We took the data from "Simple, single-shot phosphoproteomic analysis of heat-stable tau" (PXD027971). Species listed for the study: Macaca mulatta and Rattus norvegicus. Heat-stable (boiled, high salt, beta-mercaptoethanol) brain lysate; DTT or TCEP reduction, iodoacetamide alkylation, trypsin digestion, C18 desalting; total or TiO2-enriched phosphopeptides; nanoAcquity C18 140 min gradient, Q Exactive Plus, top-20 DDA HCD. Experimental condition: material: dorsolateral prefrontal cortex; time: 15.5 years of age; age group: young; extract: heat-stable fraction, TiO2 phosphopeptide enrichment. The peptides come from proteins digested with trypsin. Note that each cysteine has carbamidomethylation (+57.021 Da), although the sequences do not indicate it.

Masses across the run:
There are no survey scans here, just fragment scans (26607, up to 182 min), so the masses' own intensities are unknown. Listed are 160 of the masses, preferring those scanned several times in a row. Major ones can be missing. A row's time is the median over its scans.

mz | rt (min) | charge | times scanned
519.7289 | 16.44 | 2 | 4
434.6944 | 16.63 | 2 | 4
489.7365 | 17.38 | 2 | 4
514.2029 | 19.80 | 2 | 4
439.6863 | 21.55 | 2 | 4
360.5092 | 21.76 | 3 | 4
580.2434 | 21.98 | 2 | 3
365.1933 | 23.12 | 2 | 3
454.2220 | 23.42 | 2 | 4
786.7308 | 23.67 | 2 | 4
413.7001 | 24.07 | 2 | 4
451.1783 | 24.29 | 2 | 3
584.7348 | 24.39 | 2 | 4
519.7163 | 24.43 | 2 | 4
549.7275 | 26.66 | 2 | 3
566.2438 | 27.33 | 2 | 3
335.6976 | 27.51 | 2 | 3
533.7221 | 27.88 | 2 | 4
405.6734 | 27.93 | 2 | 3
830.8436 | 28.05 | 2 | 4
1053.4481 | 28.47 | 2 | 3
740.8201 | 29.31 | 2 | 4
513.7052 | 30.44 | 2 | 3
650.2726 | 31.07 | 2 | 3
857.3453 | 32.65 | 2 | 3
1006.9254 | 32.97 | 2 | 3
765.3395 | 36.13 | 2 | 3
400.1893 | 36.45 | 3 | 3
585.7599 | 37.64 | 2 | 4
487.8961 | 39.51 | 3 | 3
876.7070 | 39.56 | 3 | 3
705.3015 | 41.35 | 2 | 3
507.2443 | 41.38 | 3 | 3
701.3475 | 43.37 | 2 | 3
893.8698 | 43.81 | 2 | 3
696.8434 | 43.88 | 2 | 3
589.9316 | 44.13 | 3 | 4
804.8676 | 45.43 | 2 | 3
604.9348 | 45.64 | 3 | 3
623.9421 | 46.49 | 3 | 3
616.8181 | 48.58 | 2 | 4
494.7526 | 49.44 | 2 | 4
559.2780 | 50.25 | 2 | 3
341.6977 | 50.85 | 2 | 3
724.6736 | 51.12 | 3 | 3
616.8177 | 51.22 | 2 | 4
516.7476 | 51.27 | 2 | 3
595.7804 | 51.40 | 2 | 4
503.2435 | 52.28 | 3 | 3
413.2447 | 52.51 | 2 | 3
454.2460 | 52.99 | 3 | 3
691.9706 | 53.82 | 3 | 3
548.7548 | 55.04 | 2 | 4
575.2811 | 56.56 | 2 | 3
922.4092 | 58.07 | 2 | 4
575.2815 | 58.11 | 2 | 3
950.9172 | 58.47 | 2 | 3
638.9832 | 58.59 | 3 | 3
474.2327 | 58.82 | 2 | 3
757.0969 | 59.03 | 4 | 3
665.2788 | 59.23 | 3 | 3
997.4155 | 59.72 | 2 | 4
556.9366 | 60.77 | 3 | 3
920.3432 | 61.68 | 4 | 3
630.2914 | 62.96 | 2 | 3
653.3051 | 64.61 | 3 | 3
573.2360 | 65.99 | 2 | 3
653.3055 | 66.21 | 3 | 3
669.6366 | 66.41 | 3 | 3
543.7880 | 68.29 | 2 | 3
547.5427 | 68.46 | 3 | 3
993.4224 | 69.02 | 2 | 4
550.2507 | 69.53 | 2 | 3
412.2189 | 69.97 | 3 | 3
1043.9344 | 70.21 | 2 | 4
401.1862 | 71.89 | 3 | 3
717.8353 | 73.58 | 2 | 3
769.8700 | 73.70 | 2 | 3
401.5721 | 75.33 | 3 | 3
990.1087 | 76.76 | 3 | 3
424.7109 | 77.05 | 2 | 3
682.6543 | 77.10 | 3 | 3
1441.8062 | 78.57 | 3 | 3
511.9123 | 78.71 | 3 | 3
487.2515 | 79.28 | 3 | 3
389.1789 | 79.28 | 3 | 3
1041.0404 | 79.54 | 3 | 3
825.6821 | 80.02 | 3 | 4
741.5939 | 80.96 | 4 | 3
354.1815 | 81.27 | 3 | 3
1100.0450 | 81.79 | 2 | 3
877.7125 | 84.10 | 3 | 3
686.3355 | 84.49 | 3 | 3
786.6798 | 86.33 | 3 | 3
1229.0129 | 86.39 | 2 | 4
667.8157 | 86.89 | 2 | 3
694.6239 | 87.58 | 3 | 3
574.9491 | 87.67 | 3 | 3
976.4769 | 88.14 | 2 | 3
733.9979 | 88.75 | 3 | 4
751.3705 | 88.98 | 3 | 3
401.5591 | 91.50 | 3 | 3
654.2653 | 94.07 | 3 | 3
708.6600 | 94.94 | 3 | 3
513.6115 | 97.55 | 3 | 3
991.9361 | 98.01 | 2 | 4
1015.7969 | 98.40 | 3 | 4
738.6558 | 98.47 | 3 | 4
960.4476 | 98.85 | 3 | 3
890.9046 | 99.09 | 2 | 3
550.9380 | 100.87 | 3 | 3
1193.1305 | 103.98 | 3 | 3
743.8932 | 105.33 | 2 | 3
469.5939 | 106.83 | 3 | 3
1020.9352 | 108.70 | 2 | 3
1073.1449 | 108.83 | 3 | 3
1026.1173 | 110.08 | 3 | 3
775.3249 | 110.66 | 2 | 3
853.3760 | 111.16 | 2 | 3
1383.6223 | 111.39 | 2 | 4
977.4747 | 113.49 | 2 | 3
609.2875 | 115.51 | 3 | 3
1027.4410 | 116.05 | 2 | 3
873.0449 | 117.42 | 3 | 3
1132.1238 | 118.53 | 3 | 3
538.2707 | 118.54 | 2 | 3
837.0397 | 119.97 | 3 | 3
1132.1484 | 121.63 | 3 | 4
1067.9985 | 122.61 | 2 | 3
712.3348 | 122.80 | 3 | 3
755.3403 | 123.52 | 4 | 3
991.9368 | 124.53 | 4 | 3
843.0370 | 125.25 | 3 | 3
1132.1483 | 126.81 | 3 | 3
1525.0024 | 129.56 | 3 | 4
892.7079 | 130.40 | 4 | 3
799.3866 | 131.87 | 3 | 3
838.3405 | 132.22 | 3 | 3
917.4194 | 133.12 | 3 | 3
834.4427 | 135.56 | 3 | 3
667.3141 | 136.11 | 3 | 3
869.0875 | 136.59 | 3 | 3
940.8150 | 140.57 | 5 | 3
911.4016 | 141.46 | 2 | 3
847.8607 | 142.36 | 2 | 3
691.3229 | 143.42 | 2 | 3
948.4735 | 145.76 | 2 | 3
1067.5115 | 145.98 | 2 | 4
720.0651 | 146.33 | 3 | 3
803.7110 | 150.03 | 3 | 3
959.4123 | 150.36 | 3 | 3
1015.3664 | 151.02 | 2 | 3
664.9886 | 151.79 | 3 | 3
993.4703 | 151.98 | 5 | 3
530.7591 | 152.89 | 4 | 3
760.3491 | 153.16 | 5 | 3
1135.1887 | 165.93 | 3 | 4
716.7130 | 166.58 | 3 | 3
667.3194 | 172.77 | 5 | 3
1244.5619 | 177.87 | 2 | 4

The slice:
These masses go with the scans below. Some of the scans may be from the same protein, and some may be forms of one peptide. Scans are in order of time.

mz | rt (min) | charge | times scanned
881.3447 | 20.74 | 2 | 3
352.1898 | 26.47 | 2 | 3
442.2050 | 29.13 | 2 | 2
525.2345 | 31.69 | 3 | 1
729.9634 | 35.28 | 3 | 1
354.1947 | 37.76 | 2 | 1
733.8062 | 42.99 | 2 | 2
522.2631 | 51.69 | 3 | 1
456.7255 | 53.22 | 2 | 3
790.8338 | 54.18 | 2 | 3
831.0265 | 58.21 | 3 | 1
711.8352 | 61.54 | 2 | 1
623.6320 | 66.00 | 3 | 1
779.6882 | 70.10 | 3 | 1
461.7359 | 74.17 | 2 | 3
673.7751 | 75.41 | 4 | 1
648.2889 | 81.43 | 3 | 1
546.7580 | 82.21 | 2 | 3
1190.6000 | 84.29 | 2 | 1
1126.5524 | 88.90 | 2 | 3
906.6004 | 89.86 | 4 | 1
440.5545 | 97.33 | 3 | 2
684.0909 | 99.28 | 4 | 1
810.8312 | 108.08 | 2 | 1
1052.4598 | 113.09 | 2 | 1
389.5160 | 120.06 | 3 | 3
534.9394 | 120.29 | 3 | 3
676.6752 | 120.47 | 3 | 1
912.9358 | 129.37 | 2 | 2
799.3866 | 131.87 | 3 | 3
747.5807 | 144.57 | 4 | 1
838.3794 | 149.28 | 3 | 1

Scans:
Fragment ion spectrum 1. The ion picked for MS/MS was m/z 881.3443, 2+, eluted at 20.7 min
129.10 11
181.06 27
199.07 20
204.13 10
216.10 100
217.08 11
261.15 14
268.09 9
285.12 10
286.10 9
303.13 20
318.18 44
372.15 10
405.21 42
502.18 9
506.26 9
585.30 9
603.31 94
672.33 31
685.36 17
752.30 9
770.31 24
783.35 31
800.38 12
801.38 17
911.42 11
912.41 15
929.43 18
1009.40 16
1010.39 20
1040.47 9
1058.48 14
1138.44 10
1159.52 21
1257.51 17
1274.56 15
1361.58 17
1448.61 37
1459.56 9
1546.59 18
Hits: unidentified

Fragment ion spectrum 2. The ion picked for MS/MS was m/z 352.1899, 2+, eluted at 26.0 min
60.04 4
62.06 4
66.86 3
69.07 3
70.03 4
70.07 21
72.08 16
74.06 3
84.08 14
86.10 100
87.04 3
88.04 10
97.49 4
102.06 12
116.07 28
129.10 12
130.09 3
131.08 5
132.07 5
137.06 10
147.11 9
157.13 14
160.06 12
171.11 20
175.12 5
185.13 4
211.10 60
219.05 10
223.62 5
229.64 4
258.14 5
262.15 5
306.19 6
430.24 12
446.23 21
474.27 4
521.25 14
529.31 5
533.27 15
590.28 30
Hits:
1) IGSPSSR	high
From: Acylphosphatase (ACYP2, A0A1D5RJS7)
Fragment matches:
60.04,immonium S
70.07,immonium P
86.10,immonium L/I
171.11,b2
175.12,y1
223.62,y4^2
258.14,b3
262.15,y2
446.23,y4
533.27,y5
590.28,y6

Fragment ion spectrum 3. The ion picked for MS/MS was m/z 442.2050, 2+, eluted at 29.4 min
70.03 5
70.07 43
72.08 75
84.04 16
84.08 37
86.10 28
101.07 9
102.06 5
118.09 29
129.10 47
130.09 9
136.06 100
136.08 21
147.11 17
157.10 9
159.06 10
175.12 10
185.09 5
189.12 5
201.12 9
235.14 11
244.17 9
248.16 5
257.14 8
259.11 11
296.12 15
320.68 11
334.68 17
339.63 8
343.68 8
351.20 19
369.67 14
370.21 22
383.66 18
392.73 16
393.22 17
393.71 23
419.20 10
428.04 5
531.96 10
Hits:
1) KRS[Phospho]GEGAV	high
From: ATP-dependent 6-phosphofructokinase (PFKM, F6WXS8)
Fragment matches:
72.08,immonium V
84.04,immonium E-18
84.08,immonium K-17
102.06,immonium E
118.09,y1
189.12,y2
334.68,b7-98^2
339.63,b6-17^2
383.66,b7^2
393.22,parent-98^2

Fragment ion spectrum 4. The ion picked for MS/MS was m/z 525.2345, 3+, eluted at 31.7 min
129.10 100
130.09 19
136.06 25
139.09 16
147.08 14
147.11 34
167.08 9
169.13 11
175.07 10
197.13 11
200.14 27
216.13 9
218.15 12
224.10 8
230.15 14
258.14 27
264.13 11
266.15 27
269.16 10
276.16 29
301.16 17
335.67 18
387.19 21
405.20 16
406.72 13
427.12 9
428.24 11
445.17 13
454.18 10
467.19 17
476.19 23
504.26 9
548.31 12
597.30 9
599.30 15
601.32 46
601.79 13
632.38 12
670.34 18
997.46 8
Hits: unknown

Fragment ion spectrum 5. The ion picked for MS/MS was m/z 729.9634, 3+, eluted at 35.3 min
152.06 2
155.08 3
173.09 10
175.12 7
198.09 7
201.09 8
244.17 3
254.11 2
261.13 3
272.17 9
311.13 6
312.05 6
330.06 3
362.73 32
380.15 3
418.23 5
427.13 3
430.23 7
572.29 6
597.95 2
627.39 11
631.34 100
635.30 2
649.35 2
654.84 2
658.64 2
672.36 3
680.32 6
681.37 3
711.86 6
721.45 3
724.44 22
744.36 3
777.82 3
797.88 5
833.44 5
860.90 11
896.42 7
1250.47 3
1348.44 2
Hits:
1) EAAGS[Phospho]GDDS[Phospho]GRDGEPPVQKR	high
From: HIRA interacting protein 3 (HIRIP3, F6UD07)
Fragment matches:
173.09,a2
175.12,y1
201.09,b2
254.11,b3-18
311.13,b4-18
362.73,y6^2
627.39,y5
711.86,y13-98^2
724.44,y6
797.88,y15-98^2

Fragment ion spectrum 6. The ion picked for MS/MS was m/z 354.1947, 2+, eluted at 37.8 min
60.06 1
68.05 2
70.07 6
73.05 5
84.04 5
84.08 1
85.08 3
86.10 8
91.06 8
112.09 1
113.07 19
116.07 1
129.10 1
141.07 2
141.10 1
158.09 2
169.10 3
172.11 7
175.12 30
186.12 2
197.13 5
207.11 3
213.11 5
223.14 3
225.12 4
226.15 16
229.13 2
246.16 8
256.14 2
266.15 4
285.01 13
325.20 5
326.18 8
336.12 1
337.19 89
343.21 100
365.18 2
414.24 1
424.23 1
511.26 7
Hits:
1) [Acetyl]-PPGAPAR	very high
From: Polycystin-1 (Pkd1, F1MAD3, Rattus norvegicus)
Fragment matches:
70.07,immonium P
112.09,immonium R-17
141.10,int. AP-28
158.09,y1-17
169.10,int. AP
175.12,y1
229.13,y2-17
246.16,y2
266.15,a3
325.20,y3-18
326.18,y3-17
337.19,a4
343.21,y3
365.18,b4
414.24,y4

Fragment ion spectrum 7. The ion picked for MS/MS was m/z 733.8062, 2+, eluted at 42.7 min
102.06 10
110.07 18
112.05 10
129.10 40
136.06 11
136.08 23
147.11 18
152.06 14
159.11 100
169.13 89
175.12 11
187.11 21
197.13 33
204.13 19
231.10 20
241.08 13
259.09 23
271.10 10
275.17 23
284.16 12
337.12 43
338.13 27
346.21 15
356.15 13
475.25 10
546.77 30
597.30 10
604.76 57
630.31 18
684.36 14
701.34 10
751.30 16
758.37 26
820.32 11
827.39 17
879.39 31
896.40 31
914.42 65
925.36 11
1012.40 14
Hits:
1) EEPVSS[Phospho]GPEEAAGK	very high
From: Nucleolar protein 56 (NOP56, F6R553)
Fragment matches:
102.06,a1
129.10,y1-18
147.11,y1
169.13,int. PV-28
187.11,y2-17
197.13,int. PV
204.13,y2
231.10,a2
241.08,b2-18
259.09,b2
275.17,y3
284.16,int. PVS
338.13,b3-18
346.21,y4
356.15,b3
475.25,y5
604.76,y12^2
701.34,y7
758.37,y8
827.39,y9-98
914.42,y10-98
925.36,y9
1012.40,y10

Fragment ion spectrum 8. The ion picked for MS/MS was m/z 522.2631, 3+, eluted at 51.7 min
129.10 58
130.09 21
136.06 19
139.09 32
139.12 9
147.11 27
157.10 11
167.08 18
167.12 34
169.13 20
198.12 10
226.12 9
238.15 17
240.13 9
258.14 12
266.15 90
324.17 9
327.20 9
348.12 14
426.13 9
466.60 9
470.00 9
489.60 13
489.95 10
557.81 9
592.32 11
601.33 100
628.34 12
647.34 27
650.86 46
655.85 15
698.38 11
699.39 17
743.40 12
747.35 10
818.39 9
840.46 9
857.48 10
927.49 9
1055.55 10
Hits:
1) S[Phospho]PVSTRPLPSTSQK	very high
From: LSM14A mRNA processing body assembly factor (LSM14A, A0A1D5R7S2)
Fragment matches:
129.10,y1-18
130.09,y1-17
147.11,y1
167.08,b2-98
258.14,y2-17
266.15,b3-98
324.17,y6^2
466.60,y13^3
489.60,parent-98^3
557.81,y10^2
592.32,y11-18^2
601.33,y11^2
647.34,y6
650.86,y12^2
699.39,y13^2
857.48,y8

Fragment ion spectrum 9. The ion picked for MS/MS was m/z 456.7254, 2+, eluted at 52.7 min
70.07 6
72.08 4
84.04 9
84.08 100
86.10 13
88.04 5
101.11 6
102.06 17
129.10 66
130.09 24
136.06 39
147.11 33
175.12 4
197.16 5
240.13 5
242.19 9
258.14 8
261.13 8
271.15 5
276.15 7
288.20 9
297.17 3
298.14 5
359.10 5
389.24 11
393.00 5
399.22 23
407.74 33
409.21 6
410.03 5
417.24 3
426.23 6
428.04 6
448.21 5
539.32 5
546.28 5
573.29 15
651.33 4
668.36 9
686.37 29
Hits:
1) KLS[Phospho]DLEK	high
From: CAP-Gly domain-containing linker protein 1 isoform a (CLIP1, H9FY73)
Fragment matches:
84.04,immonium E-18
84.08,immonium K-17
86.10,immonium L/I
88.04,immonium D
101.11,a1
102.06,immonium E
129.10,y1-18
130.09,y1-17
147.11,y1
242.19,b2
258.14,y2-18
276.15,y2
389.24,y3
407.74,parent-98^2
426.23,b4-98
448.21,parent-17^2
539.32,b5-98
573.29,y5-98
668.36,b6-98
686.37,y6-98

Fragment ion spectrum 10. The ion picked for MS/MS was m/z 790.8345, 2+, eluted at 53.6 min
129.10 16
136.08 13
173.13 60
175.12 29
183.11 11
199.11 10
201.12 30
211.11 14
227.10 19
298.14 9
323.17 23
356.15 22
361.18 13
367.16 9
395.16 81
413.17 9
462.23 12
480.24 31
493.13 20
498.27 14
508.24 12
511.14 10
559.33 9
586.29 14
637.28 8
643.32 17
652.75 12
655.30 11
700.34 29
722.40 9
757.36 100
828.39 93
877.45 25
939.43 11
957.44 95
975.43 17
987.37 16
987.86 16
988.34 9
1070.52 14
Hits:
1) EVS[Phospho]DIEAGGGPQGER	very high
From: HIRA interacting protein 3 (HIRIP3, F6UD07)
Fragment matches:
175.12,y1
201.12,a2
211.11,b2-18
298.14,b3-98
361.18,y3
413.17,b4-98
493.13,b4-18
511.14,b4
586.29,y5
643.32,y6
655.30,b6-98
700.34,y7
757.36,y8
828.39,y9
939.43,y10-18
957.44,y10
1070.52,y11

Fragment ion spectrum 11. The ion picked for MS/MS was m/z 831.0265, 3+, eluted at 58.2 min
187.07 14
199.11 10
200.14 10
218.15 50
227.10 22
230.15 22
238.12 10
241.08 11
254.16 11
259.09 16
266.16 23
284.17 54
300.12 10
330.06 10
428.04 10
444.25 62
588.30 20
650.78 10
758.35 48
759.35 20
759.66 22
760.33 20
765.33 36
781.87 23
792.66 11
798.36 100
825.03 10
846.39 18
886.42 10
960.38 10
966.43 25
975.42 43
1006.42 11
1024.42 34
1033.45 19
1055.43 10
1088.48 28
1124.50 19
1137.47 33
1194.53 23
Hits:
1) RPPT[Phospho]PEAQSEEERSDEEPEAK	low
2) RPPTPEAQSEEERS[Phospho]DEEPEAK	very low
3) RPPTPEAQS[Phospho]EEERSDEEPEAK	very low
Positional isomers that this scan does not fully resolve.
From: PAXIP1-associated glutamate-rich protein 1 (Pagr1, Q5M865, Rattus norvegicus)
Fragment matches (best match):
199.11,int. PE-28
200.14,y2-18
218.15,y2
227.10,int. PE
254.16,b2
266.16,b5-98^2
444.25,y4
825.03,parent-18^3
846.39,b15-98^2
975.42,b17-98^2
1024.42,b17^2
1088.48,b19-98^2
1137.47,b19^2

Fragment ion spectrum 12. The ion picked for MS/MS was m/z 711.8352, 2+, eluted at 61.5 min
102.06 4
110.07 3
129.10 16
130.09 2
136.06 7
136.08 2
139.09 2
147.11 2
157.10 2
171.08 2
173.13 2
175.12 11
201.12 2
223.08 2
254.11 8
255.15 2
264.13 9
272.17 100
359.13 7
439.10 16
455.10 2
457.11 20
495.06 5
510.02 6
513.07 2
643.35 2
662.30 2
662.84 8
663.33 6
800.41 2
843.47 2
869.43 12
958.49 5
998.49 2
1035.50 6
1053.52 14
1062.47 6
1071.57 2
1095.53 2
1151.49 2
Hits:
1) S[Phospho]PSIDSIQKDPR	high
From: Catenin delta 2 (CTNND2, F7F975)
Fragment matches:
173.13,int. SI-28
175.12,y1
201.12,int. SI
254.11,b3-98
255.15,y2-17
272.17,y2
643.35,y5
662.84,parent-98^2
843.47,y7
958.49,y8
1053.52,b10-98
1071.57,y9
1151.49,b10

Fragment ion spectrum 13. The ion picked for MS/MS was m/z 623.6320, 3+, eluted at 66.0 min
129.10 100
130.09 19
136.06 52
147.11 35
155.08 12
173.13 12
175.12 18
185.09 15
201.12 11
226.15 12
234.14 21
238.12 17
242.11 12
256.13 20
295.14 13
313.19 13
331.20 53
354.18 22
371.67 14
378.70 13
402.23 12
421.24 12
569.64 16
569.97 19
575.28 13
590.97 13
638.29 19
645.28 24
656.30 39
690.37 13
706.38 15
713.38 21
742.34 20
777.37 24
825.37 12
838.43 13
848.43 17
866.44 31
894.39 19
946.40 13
Hits:
1) ETERAS[Phospho]PIKM[Oxidation]DLAPSK	high
From: Microtubule-associated protein (MAP4, F7BEU8)
Fragment matches:
129.10,y1-18
130.09,y1-17
147.11,y1
234.14,y2
238.12,int. APS-18
256.13,int. APS
313.19,y3-18
331.20,y3
402.23,y4
590.97,parent-98^3
656.30,b6-98
713.38,y7-64
777.37,y7
866.44,b8-98
946.40,b8-18

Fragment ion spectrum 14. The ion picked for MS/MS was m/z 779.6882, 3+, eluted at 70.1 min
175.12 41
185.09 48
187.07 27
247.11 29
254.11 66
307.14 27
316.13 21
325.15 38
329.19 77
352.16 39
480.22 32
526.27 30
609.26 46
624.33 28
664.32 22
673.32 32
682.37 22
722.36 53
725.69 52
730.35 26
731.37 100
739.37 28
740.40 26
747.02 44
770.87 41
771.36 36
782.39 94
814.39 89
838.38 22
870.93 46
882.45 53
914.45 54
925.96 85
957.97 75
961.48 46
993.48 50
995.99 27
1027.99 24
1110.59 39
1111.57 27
Hits:
1) SPS[Phospho]ASSLSSM[Oxidation]SSVASSVSSRPSR	high
From: CAP-Gly domain-containing linker protein 1 isoform a (CLIP1, H9FY73)
Fragment matches:
175.12,y1
185.09,b2
254.11,b3-98
325.15,b4-98
747.02,parent-98^3
770.87,y15^2
782.39,y16-64^2
814.39,y16^2
870.93,y17^2
882.45,y18-64^2
914.45,y18^2
925.96,y19-64^2
957.97,y19^2
961.48,y20-64^2
993.48,y20^2
1027.99,y21-98^2

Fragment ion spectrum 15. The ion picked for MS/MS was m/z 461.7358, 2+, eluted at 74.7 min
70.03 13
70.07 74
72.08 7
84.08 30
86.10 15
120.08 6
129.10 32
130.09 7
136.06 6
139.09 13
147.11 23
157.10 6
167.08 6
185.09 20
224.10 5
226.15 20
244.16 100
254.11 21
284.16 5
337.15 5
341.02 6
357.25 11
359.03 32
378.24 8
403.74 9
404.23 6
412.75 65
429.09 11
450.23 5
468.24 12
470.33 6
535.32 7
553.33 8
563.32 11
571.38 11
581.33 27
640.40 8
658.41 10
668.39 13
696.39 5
Hits:
1) S[Phospho]PSTLLPK	very high
From: Microtubule-associated protein (MAP4, F7BEU8)
Fragment matches:
70.07,immonium P
84.08,immonium K-17
86.10,immonium L/I
129.10,y1-18
130.09,y1-17
147.11,y1
157.10,int. PS-28
167.08,b2-98
185.09,int. PS
226.15,y2-18
244.16,y2
254.11,b3-98
357.25,y3
378.24,y7^2
412.75,parent-98^2
468.24,b5-98
470.33,y4
571.38,y5
581.33,b6-98
640.40,y6-18
658.41,y6

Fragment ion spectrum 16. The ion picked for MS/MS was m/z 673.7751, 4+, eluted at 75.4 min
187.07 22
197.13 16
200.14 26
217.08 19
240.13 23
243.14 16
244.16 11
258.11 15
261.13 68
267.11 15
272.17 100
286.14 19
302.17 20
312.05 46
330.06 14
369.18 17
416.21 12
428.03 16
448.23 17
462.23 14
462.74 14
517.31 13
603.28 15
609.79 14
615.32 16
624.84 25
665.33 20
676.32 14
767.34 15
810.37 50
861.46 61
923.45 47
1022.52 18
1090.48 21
Hits: none found

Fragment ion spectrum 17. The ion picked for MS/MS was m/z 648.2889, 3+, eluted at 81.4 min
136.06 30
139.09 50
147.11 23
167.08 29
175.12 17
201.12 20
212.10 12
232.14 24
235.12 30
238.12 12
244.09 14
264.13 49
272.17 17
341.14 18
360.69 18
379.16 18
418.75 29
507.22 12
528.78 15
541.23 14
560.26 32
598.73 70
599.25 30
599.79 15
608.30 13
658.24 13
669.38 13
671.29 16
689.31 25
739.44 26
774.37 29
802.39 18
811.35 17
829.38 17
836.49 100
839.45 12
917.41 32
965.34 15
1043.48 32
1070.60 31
Hits:
1) LPVGSQCSVDLESAS[Phospho]GEK	moderate
2) LPVGSQCSVDLES[Phospho]ASGEK	very low
Positional isomers that this scan does not fully resolve.
From: Tenascin (EGK_07387, G7NG34)
Fragment matches (best match):
147.11,y1
560.26,y6-98
658.24,y6
689.31,y7-98
802.39,y8-98
829.38,b8
917.41,y9-98
1043.48,b10

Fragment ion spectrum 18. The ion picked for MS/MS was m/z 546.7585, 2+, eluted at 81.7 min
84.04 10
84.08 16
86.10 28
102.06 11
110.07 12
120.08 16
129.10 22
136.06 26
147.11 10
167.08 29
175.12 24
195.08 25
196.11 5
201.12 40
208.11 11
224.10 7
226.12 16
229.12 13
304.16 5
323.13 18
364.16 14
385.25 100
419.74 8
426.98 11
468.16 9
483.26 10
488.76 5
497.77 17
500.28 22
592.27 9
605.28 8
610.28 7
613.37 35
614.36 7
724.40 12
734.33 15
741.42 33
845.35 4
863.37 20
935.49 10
Hits:
1) SS[Phospho]PQLDPLR	moderate
2) S[Phospho]SPQLDPLR	very low
Positional isomers that this scan does not fully resolve.
From: LSM14A mRNA processing body assembly factor (LSM14A, A0A1D5R7S2)
Fragment matches (best match):
84.04,immonium Q-17
86.10,immonium L/I
175.12,y1
201.12,int. LD-28
226.12,int. PQ
229.12,int. LD
385.25,y3
419.74,y7^2
497.77,parent-98^2
500.28,y4
610.28,b6-98
613.37,y5
724.40,y6-17
741.42,y6

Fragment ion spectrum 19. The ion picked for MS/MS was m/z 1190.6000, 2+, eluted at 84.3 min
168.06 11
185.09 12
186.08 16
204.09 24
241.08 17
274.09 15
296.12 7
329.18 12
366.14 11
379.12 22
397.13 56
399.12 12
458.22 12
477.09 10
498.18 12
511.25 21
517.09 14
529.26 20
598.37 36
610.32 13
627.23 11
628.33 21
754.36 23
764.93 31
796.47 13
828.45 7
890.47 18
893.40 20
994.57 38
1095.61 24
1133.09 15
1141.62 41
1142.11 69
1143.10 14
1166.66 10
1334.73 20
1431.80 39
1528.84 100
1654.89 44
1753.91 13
Hits:
1) GSLAEAVGS[Phospho]PPPAATPTPTPPTRK	very high
From: Epsin 1 (EPN1, A0A1D5RGX9)
Fragment matches:
329.18,b4
458.22,b5
511.25,b6-18
529.26,b6
598.37,y5
610.32,b7-18
628.33,b7
754.36,b9-98
764.93,y15^2
796.47,y7
994.57,y9
1095.61,y10
1141.62,parent-98^2
1142.11,parent-98^2 13C
1166.66,y11
1334.73,y13
1431.80,y14
1528.84,y15
1654.89,y17-98

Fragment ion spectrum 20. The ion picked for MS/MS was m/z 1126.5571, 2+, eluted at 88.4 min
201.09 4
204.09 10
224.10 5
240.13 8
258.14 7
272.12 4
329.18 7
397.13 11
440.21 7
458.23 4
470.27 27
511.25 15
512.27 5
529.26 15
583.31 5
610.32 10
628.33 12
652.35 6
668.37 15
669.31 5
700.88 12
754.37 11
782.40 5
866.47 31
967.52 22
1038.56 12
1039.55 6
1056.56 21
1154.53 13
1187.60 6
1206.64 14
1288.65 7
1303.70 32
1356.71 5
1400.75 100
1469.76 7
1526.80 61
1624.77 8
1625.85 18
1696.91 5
Compared with scan 19, the neutral mass is about 128.09 Da lighter. The peaks in common include scan 19's b4, b5, b6 and b7. Shifted by that mass: scan 19's y5 to 470.27 (y4 here), y7 to 668.37 (y6 here), y9 to 866.47 (y8 here), y10 to 967.52 (y9 here), y11 to 1038.56 (y10 here).
Hits:
1) GSLAEAVGS[Phospho]PPPAATPTPTPPTR	very high
From: Epsin 1 (EPN1, A0A1D5RGX9)
Fragment matches:
201.09,int. AE
240.13,b3-18
258.14,b3
272.12,int. AEA
329.18,b4
440.21,b5-18
458.23,b5
470.27,y4
511.25,b6-18
529.26,b6
610.32,b7-18
628.33,b7
652.35,y13^2
668.37,y6
700.88,y14^2
754.37,b9-98
866.47,y8
967.52,y9
1038.56,y10
1187.60,b14-98
1206.64,y12
1288.65,b15-98
1303.70,y13
1400.75,y14
1526.80,y16-98
1624.77,y16
1625.85,y17-98
1696.91,y18-98

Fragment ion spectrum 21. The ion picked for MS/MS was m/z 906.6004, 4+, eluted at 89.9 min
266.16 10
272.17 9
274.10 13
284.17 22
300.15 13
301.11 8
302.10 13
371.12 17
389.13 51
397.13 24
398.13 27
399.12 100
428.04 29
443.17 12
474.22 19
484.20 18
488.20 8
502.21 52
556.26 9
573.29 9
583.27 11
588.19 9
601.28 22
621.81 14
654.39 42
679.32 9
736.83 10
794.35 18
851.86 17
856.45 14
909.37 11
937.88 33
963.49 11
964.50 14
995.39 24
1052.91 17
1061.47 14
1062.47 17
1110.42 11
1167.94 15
Hits:
1) SDADLVGGGEDGDTDDDDGDDDDDDRDSDGLSIHK	very high
From: Receptor-type tyrosine-protein phosphatase zeta (PTPRZ1, F7DJJ9)
Fragment matches:
266.16,y2-18
274.10,b3
284.17,y2
300.15,int. ADL
301.11,int. GGGE
302.10,int. DAD
371.12,b4-18
389.13,b4
474.22,a5
484.20,b5-18
502.21,b5
573.29,a6
583.27,b6-18
601.28,b6
621.81,y11^2
654.39,y6
679.32,y12^2
736.83,y13^2
794.35,y14^2
851.86,y15^2
856.45,y8
909.37,y16^2
937.88,y17^2
995.39,y18^2
1052.91,y19^2
1110.42,y20^2
1167.94,y21^2

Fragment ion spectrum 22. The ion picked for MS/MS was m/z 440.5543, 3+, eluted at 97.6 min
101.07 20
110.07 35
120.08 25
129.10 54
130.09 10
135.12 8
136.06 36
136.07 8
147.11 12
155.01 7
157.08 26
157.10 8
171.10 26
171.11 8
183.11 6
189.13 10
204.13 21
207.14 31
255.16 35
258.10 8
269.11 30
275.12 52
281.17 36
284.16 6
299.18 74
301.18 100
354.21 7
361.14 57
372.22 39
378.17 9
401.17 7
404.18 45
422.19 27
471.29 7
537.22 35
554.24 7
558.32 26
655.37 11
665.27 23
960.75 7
Hits:
1) HHFDQPSVAPGK	very high
From: Cilia- and flagella-associated protein 97 (CFAP97, A0A1D5R5N7)
Fragment matches:
101.07,immonium Q
110.07,immonium H
120.08,immonium F
129.10,y1-18
130.09,y1-17
147.11,y1
171.11,int. VA
204.13,y2
269.11,b4^2
275.12,b2
284.16,y3-17
301.18,y3
372.22,y4
404.18,b3-18
422.19,b3
471.29,y5
537.22,b4
558.32,y6
655.37,y7
665.27,b5

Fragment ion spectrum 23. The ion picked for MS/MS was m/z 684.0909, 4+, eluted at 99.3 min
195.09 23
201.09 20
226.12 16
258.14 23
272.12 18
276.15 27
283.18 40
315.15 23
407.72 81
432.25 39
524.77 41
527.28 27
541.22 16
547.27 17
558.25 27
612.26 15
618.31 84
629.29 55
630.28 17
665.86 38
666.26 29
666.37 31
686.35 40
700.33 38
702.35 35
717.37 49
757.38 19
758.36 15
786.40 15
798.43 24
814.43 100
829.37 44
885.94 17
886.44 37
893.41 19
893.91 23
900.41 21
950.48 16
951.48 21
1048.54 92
Hits: no confident match

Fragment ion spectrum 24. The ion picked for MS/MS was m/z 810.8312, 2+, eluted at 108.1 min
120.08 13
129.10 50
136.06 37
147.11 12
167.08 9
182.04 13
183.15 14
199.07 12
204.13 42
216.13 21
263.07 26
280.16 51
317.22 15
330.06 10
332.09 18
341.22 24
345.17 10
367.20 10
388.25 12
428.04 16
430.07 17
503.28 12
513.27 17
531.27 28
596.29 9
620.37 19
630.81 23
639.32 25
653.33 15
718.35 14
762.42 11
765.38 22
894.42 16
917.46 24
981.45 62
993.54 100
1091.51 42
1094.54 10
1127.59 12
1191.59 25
Hits:
1) DM[Oxidation]S[Phospho]PLSETEM[Oxidation]ALGK	very high
From: Microtubule-associated protein (MAP4, F7BEU8)
Fragment matches:
129.10,y1-18
147.11,y1
199.07,b2-64
204.13,y2
263.07,b2
317.22,y3
332.09,b3-98
388.25,y4
430.07,b3
596.29,y11^2
630.81,y12-98^2
765.38,y7
894.42,y8
917.46,y9-64
981.45,y9
1094.54,y10
1127.59,y11-64
1191.59,y11

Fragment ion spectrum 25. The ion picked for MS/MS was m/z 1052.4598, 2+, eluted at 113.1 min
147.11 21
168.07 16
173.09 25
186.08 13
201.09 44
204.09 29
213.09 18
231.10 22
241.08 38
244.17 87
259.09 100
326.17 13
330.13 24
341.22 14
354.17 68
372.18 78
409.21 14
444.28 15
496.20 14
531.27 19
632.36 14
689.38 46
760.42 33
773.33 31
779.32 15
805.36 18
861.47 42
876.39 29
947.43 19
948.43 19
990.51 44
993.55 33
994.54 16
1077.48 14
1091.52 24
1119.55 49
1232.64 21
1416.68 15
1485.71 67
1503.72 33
Hits:
1) EELMSS[Phospho]DLEETAGSTSLPK	moderate
2) EELMS[Phospho]SDLEETAGSTSLPK	very low
Positional isomers that this scan does not fully resolve.
From: Nucleolar protein 56 (NOP56, F6R553)
Fragment matches (best match):
147.11,y1
173.09,int. TA
231.10,a2
241.08,b2-18
244.17,y2
259.09,b2
354.17,b3-18
372.18,b3
444.28,y4
632.36,y6
689.38,y7
760.42,y8
861.47,y9
990.51,y10
1119.55,y11
1232.64,y12
1416.68,y14-98
1503.72,y15-98

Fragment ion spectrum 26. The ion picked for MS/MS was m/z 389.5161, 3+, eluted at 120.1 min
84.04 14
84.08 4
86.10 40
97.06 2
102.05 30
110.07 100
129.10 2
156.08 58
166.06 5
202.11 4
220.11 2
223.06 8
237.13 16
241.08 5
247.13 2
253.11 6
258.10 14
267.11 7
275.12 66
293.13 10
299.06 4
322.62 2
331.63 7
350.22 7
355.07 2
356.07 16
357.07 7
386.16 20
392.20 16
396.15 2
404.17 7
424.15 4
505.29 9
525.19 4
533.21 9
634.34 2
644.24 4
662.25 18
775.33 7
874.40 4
Hits:
1) HHEEEIVHH	very high
From: ATPase inhibitor, mitochondrial (ATP5IF1, F6ZXX7)
Fragment matches:
84.04,immonium E-18
86.10,immonium L/I
102.05,immonium E
110.07,immonium H
156.08,y1
237.13,int. VH
247.13,a2
267.11,b4^2
275.12,b2
293.13,y2
322.62,b5-18^2
331.63,b5^2
350.22,int. IVH
386.16,b3-18
392.20,y3
396.15,int. HEE
404.17,b3
505.29,y4
525.19,int. HEEE
533.21,b4
644.24,b5-18
662.25,b5
775.33,b6
874.40,b7

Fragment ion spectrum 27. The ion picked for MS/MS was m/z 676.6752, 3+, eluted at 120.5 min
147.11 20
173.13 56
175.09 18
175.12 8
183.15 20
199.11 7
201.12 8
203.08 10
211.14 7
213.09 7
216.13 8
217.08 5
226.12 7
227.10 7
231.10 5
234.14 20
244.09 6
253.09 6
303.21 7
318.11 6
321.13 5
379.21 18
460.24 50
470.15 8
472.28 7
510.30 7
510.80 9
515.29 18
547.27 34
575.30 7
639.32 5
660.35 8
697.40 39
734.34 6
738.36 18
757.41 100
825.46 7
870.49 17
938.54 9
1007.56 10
Hits:
1) EENDIQTGSALLPLSPESK	high
From: Receptor-type tyrosine-protein phosphatase zeta (PTPRZ1, F7DJJ9)
Fragment matches:
147.11,y1
173.13,int. LS-28
183.15,int. LP-28
199.11,int. PE-28
201.12,int. LS
211.14,int. LP
216.13,y2-18
217.08,int. ES
227.10,int. PE
231.10,a2
234.14,y2
244.09,int. EN
379.21,y7^2
460.24,y4
470.15,b4-18
547.27,y5
660.35,y6
757.41,y7
870.49,y8

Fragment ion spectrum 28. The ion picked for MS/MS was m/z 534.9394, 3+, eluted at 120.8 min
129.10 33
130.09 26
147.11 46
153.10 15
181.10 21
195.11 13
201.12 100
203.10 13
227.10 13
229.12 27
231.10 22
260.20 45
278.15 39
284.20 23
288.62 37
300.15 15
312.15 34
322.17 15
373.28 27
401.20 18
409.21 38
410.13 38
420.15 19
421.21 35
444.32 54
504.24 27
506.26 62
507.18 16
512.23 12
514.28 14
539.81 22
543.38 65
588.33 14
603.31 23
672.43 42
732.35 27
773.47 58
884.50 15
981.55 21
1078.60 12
Hits:
1) DLT[Phospho]PPPETEVALIK	very high
From: Microtubule-associated protein (MAP4, F7BEU8)
Fragment matches:
129.10,y1-18
130.09,y1-17
147.11,y1
195.11,int. PP
201.12,a2
203.10,int. ET-28
227.10,int. PE
229.12,b2
231.10,int. ET
260.20,y2
284.20,int. VAL
300.15,int. EVA
312.15,b3-98
373.28,y3
401.20,int. TEVA
409.21,b4-98
410.13,b3
421.21,int. PPPE
444.32,y4
506.26,b5-98
507.18,b4
539.81,y10-18^2
543.38,y5
588.33,y11-18^2
603.31,b6-98
672.43,y6
732.35,b7-98
773.47,y7
884.50,y8-18
981.55,y9-18
1078.60,y10-18

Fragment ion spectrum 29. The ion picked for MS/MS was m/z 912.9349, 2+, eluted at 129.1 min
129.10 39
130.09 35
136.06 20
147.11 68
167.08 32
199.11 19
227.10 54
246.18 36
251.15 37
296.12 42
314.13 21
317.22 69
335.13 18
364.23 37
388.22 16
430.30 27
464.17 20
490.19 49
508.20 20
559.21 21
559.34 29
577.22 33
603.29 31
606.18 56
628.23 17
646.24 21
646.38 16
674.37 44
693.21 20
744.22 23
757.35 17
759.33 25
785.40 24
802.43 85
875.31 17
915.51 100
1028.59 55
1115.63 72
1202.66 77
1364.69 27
Hits: unknown

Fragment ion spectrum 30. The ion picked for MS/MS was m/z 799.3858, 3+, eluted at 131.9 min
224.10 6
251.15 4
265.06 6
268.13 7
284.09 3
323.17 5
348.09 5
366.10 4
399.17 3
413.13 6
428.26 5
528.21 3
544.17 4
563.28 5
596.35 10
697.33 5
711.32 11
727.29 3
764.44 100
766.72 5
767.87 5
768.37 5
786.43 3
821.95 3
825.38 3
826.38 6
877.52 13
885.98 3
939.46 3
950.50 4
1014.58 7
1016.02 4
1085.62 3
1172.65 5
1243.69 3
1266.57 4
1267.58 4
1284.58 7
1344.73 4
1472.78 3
Hits:
1) S[Phospho]PTMEQAVQTASAHLPAPAPVGR	very high
From: LSM14A mRNA processing body assembly factor (LSM14A, A0A1D5R7S2)
Fragment matches:
251.15,int. HL
265.06,b2
268.13,b3-98
348.09,b3-18
366.10,b3
399.17,b4-98
428.26,y4
528.21,b5-98
596.35,y6
711.32,b14-98^2
764.44,y8
766.72,parent-98^3
767.87,b15-98^2
768.37,b15-98^2 13C
786.43,y16^2
821.95,y17^2
826.38,b8-98
877.52,y9
885.98,y18^2
950.50,y19^2
1014.58,y10
1016.02,y20^2
1085.62,y11
1172.65,y12
1243.69,y13
1284.58,b13-98
1344.73,y14
1472.78,y15

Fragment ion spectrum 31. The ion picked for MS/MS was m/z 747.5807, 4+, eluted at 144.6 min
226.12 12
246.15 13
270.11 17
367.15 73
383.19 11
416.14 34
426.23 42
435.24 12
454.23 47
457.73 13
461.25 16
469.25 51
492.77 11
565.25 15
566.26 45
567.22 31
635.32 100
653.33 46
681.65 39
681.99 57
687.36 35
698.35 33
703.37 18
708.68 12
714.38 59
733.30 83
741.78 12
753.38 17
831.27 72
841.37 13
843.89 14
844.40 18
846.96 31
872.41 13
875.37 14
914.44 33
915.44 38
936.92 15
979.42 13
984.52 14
Hits:
1) AGPDLPSLPSHALEDEGWAAAAPS[Phospho]PGS[Phospho]AR	high
From: CDC42 effector protein 4 (CDC42EP4, F7F354)
Fragment matches:
226.12,b3
246.15,y2
270.11,int. GPD
367.15,y7-98^2
383.19,int. GPDL
416.14,y7^2
426.23,a5
454.23,b5
469.25,y5-98
567.22,y5
733.30,y7-98
831.27,y7
843.89,b17^2
844.40,b17^2 13C
875.37,y9-98
936.92,b18^2

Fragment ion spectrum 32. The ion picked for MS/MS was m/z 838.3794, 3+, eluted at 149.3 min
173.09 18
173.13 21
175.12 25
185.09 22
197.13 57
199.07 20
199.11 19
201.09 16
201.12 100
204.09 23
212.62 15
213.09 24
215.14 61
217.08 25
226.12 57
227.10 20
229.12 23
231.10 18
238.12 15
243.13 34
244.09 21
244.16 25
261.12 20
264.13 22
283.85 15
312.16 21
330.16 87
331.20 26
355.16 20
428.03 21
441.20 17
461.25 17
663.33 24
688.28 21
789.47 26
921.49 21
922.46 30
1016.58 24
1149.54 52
Hits: no peptide assigned

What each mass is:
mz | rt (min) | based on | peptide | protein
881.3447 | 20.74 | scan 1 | unlabelled | -
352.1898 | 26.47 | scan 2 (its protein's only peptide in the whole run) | IGSPSSR | ACYP2 (rests on one peptide)
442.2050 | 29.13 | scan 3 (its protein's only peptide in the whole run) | KRS[Phospho]GEGAV | PFKM (rests on one peptide)
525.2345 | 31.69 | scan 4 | unlabelled | -
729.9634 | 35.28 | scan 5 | EAAGS[Phospho]GDDS[Phospho]GRDGEPPVQKR | HIRIP3
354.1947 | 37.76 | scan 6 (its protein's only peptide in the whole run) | [Acetyl]-PPGAPAR | Pkd1 (rests on one peptide)
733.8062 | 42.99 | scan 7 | EEPVSS[Phospho]GPEEAAGK | NOP56
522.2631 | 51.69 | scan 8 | S[Phospho]PVSTRPLPSTSQK | LSM14A
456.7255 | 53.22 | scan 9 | KLS[Phospho]DLEK | CLIP1
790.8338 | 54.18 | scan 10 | EVS[Phospho]DIEAGGGPQGER | HIRIP3
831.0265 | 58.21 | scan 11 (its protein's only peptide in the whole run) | RPPT[Phospho]PEAQSEEERSDEEPEAK (site uncertain) | Pagr1 (rests on one peptide)
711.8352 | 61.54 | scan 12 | S[Phospho]PSIDSIQKDPR | CTNND2
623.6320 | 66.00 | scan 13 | ETERAS[Phospho]PIKM[Oxidation]DLAPSK | MAP4
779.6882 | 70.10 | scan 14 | SPS[Phospho]ASSLSSM[Oxidation]SSVASSVSSRPSR | CLIP1
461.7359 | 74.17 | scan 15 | S[Phospho]PSTLLPK | MAP4
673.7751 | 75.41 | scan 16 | unlabelled | -
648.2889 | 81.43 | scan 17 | LPVGSQCSVDLESAS[Phospho]GEK (site uncertain) | Tenascin (G7NG34)
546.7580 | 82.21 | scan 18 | SS[Phospho]PQLDPLR (site uncertain) | LSM14A
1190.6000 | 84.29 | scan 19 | GSLAEAVGS[Phospho]PPPAATPTPTPPTRK | EPN1
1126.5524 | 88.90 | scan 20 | GSLAEAVGS[Phospho]PPPAATPTPTPPTR | EPN1
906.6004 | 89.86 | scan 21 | SDADLVGGGEDGDTDDDDGDDDDDDRDSDGLSIHK | PTPRZ1
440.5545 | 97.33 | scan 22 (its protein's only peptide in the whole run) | HHFDQPSVAPGK | CFAP97 (rests on one peptide)
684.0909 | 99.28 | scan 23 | unlabelled | -
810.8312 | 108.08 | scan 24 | DM[Oxidation]S[Phospho]PLSETEM[Oxidation]ALGK | MAP4
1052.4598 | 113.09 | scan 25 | EELMSS[Phospho]DLEETAGSTSLPK (site uncertain) | NOP56
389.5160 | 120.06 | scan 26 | HHEEEIVHH | ATP5IF1
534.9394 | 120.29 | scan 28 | DLT[Phospho]PPPETEVALIK | MAP4
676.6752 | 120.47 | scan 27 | EENDIQTGSALLPLSPESK | PTPRZ1
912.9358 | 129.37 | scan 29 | unlabelled | -
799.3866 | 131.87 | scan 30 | S[Phospho]PTMEQAVQTASAHLPAPAPVGR | LSM14A
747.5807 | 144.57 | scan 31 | AGPDLPSLPSHALEDEGWAAAAPS[Phospho]PGS[Phospho]AR | CDC42EP4
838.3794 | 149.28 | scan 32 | unlabelled | -

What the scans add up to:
- Scans 5 and 10: 2 peptides of HIRA interacting protein 3 (HIRIP3, F6UD07). These scans cover residues 541-560 and 612-626 of its 800 residues.
- Scans 7 and 25: 2 peptides of Nucleolar protein 56 (NOP56, F6R553). These scans cover residues 515-533 and 565-578 of its 594 residues.
- Scans 8, 18 and 30: 3 peptides of LSM14A mRNA processing body assembly factor (LSM14A, A0A1D5R7S2). These scans cover residues 182-190, 192-214 and 216-229 of its 487 residues.
- Scans 9 and 14: 2 peptides of CAP-Gly domain-containing linker protein 1 isoform a (CLIP1, H9FY73). These scans cover residues 310-332 and 996-1002 of its 1429 residues.
- Scans 13, 15, 24 and 28: 4 peptides of Microtubule-associated protein (MAP4, F7BEU8). These scans cover residues 362-377, 488-515 and 1953-1960 of its 2279 residues.
- Scans 19 and 20: 2 peptides of Epsin 1 (EPN1, A0A1D5RGX9). These scans cover residues 532-555 of its 662 residues.
- Scans 21 and 27: 2 peptides of Receptor-type tyrosine-protein phosphatase zeta (PTPRZ1, F7DJJ9). These scans cover residues 1411-1445 and 1524-1542 of its 2319 residues.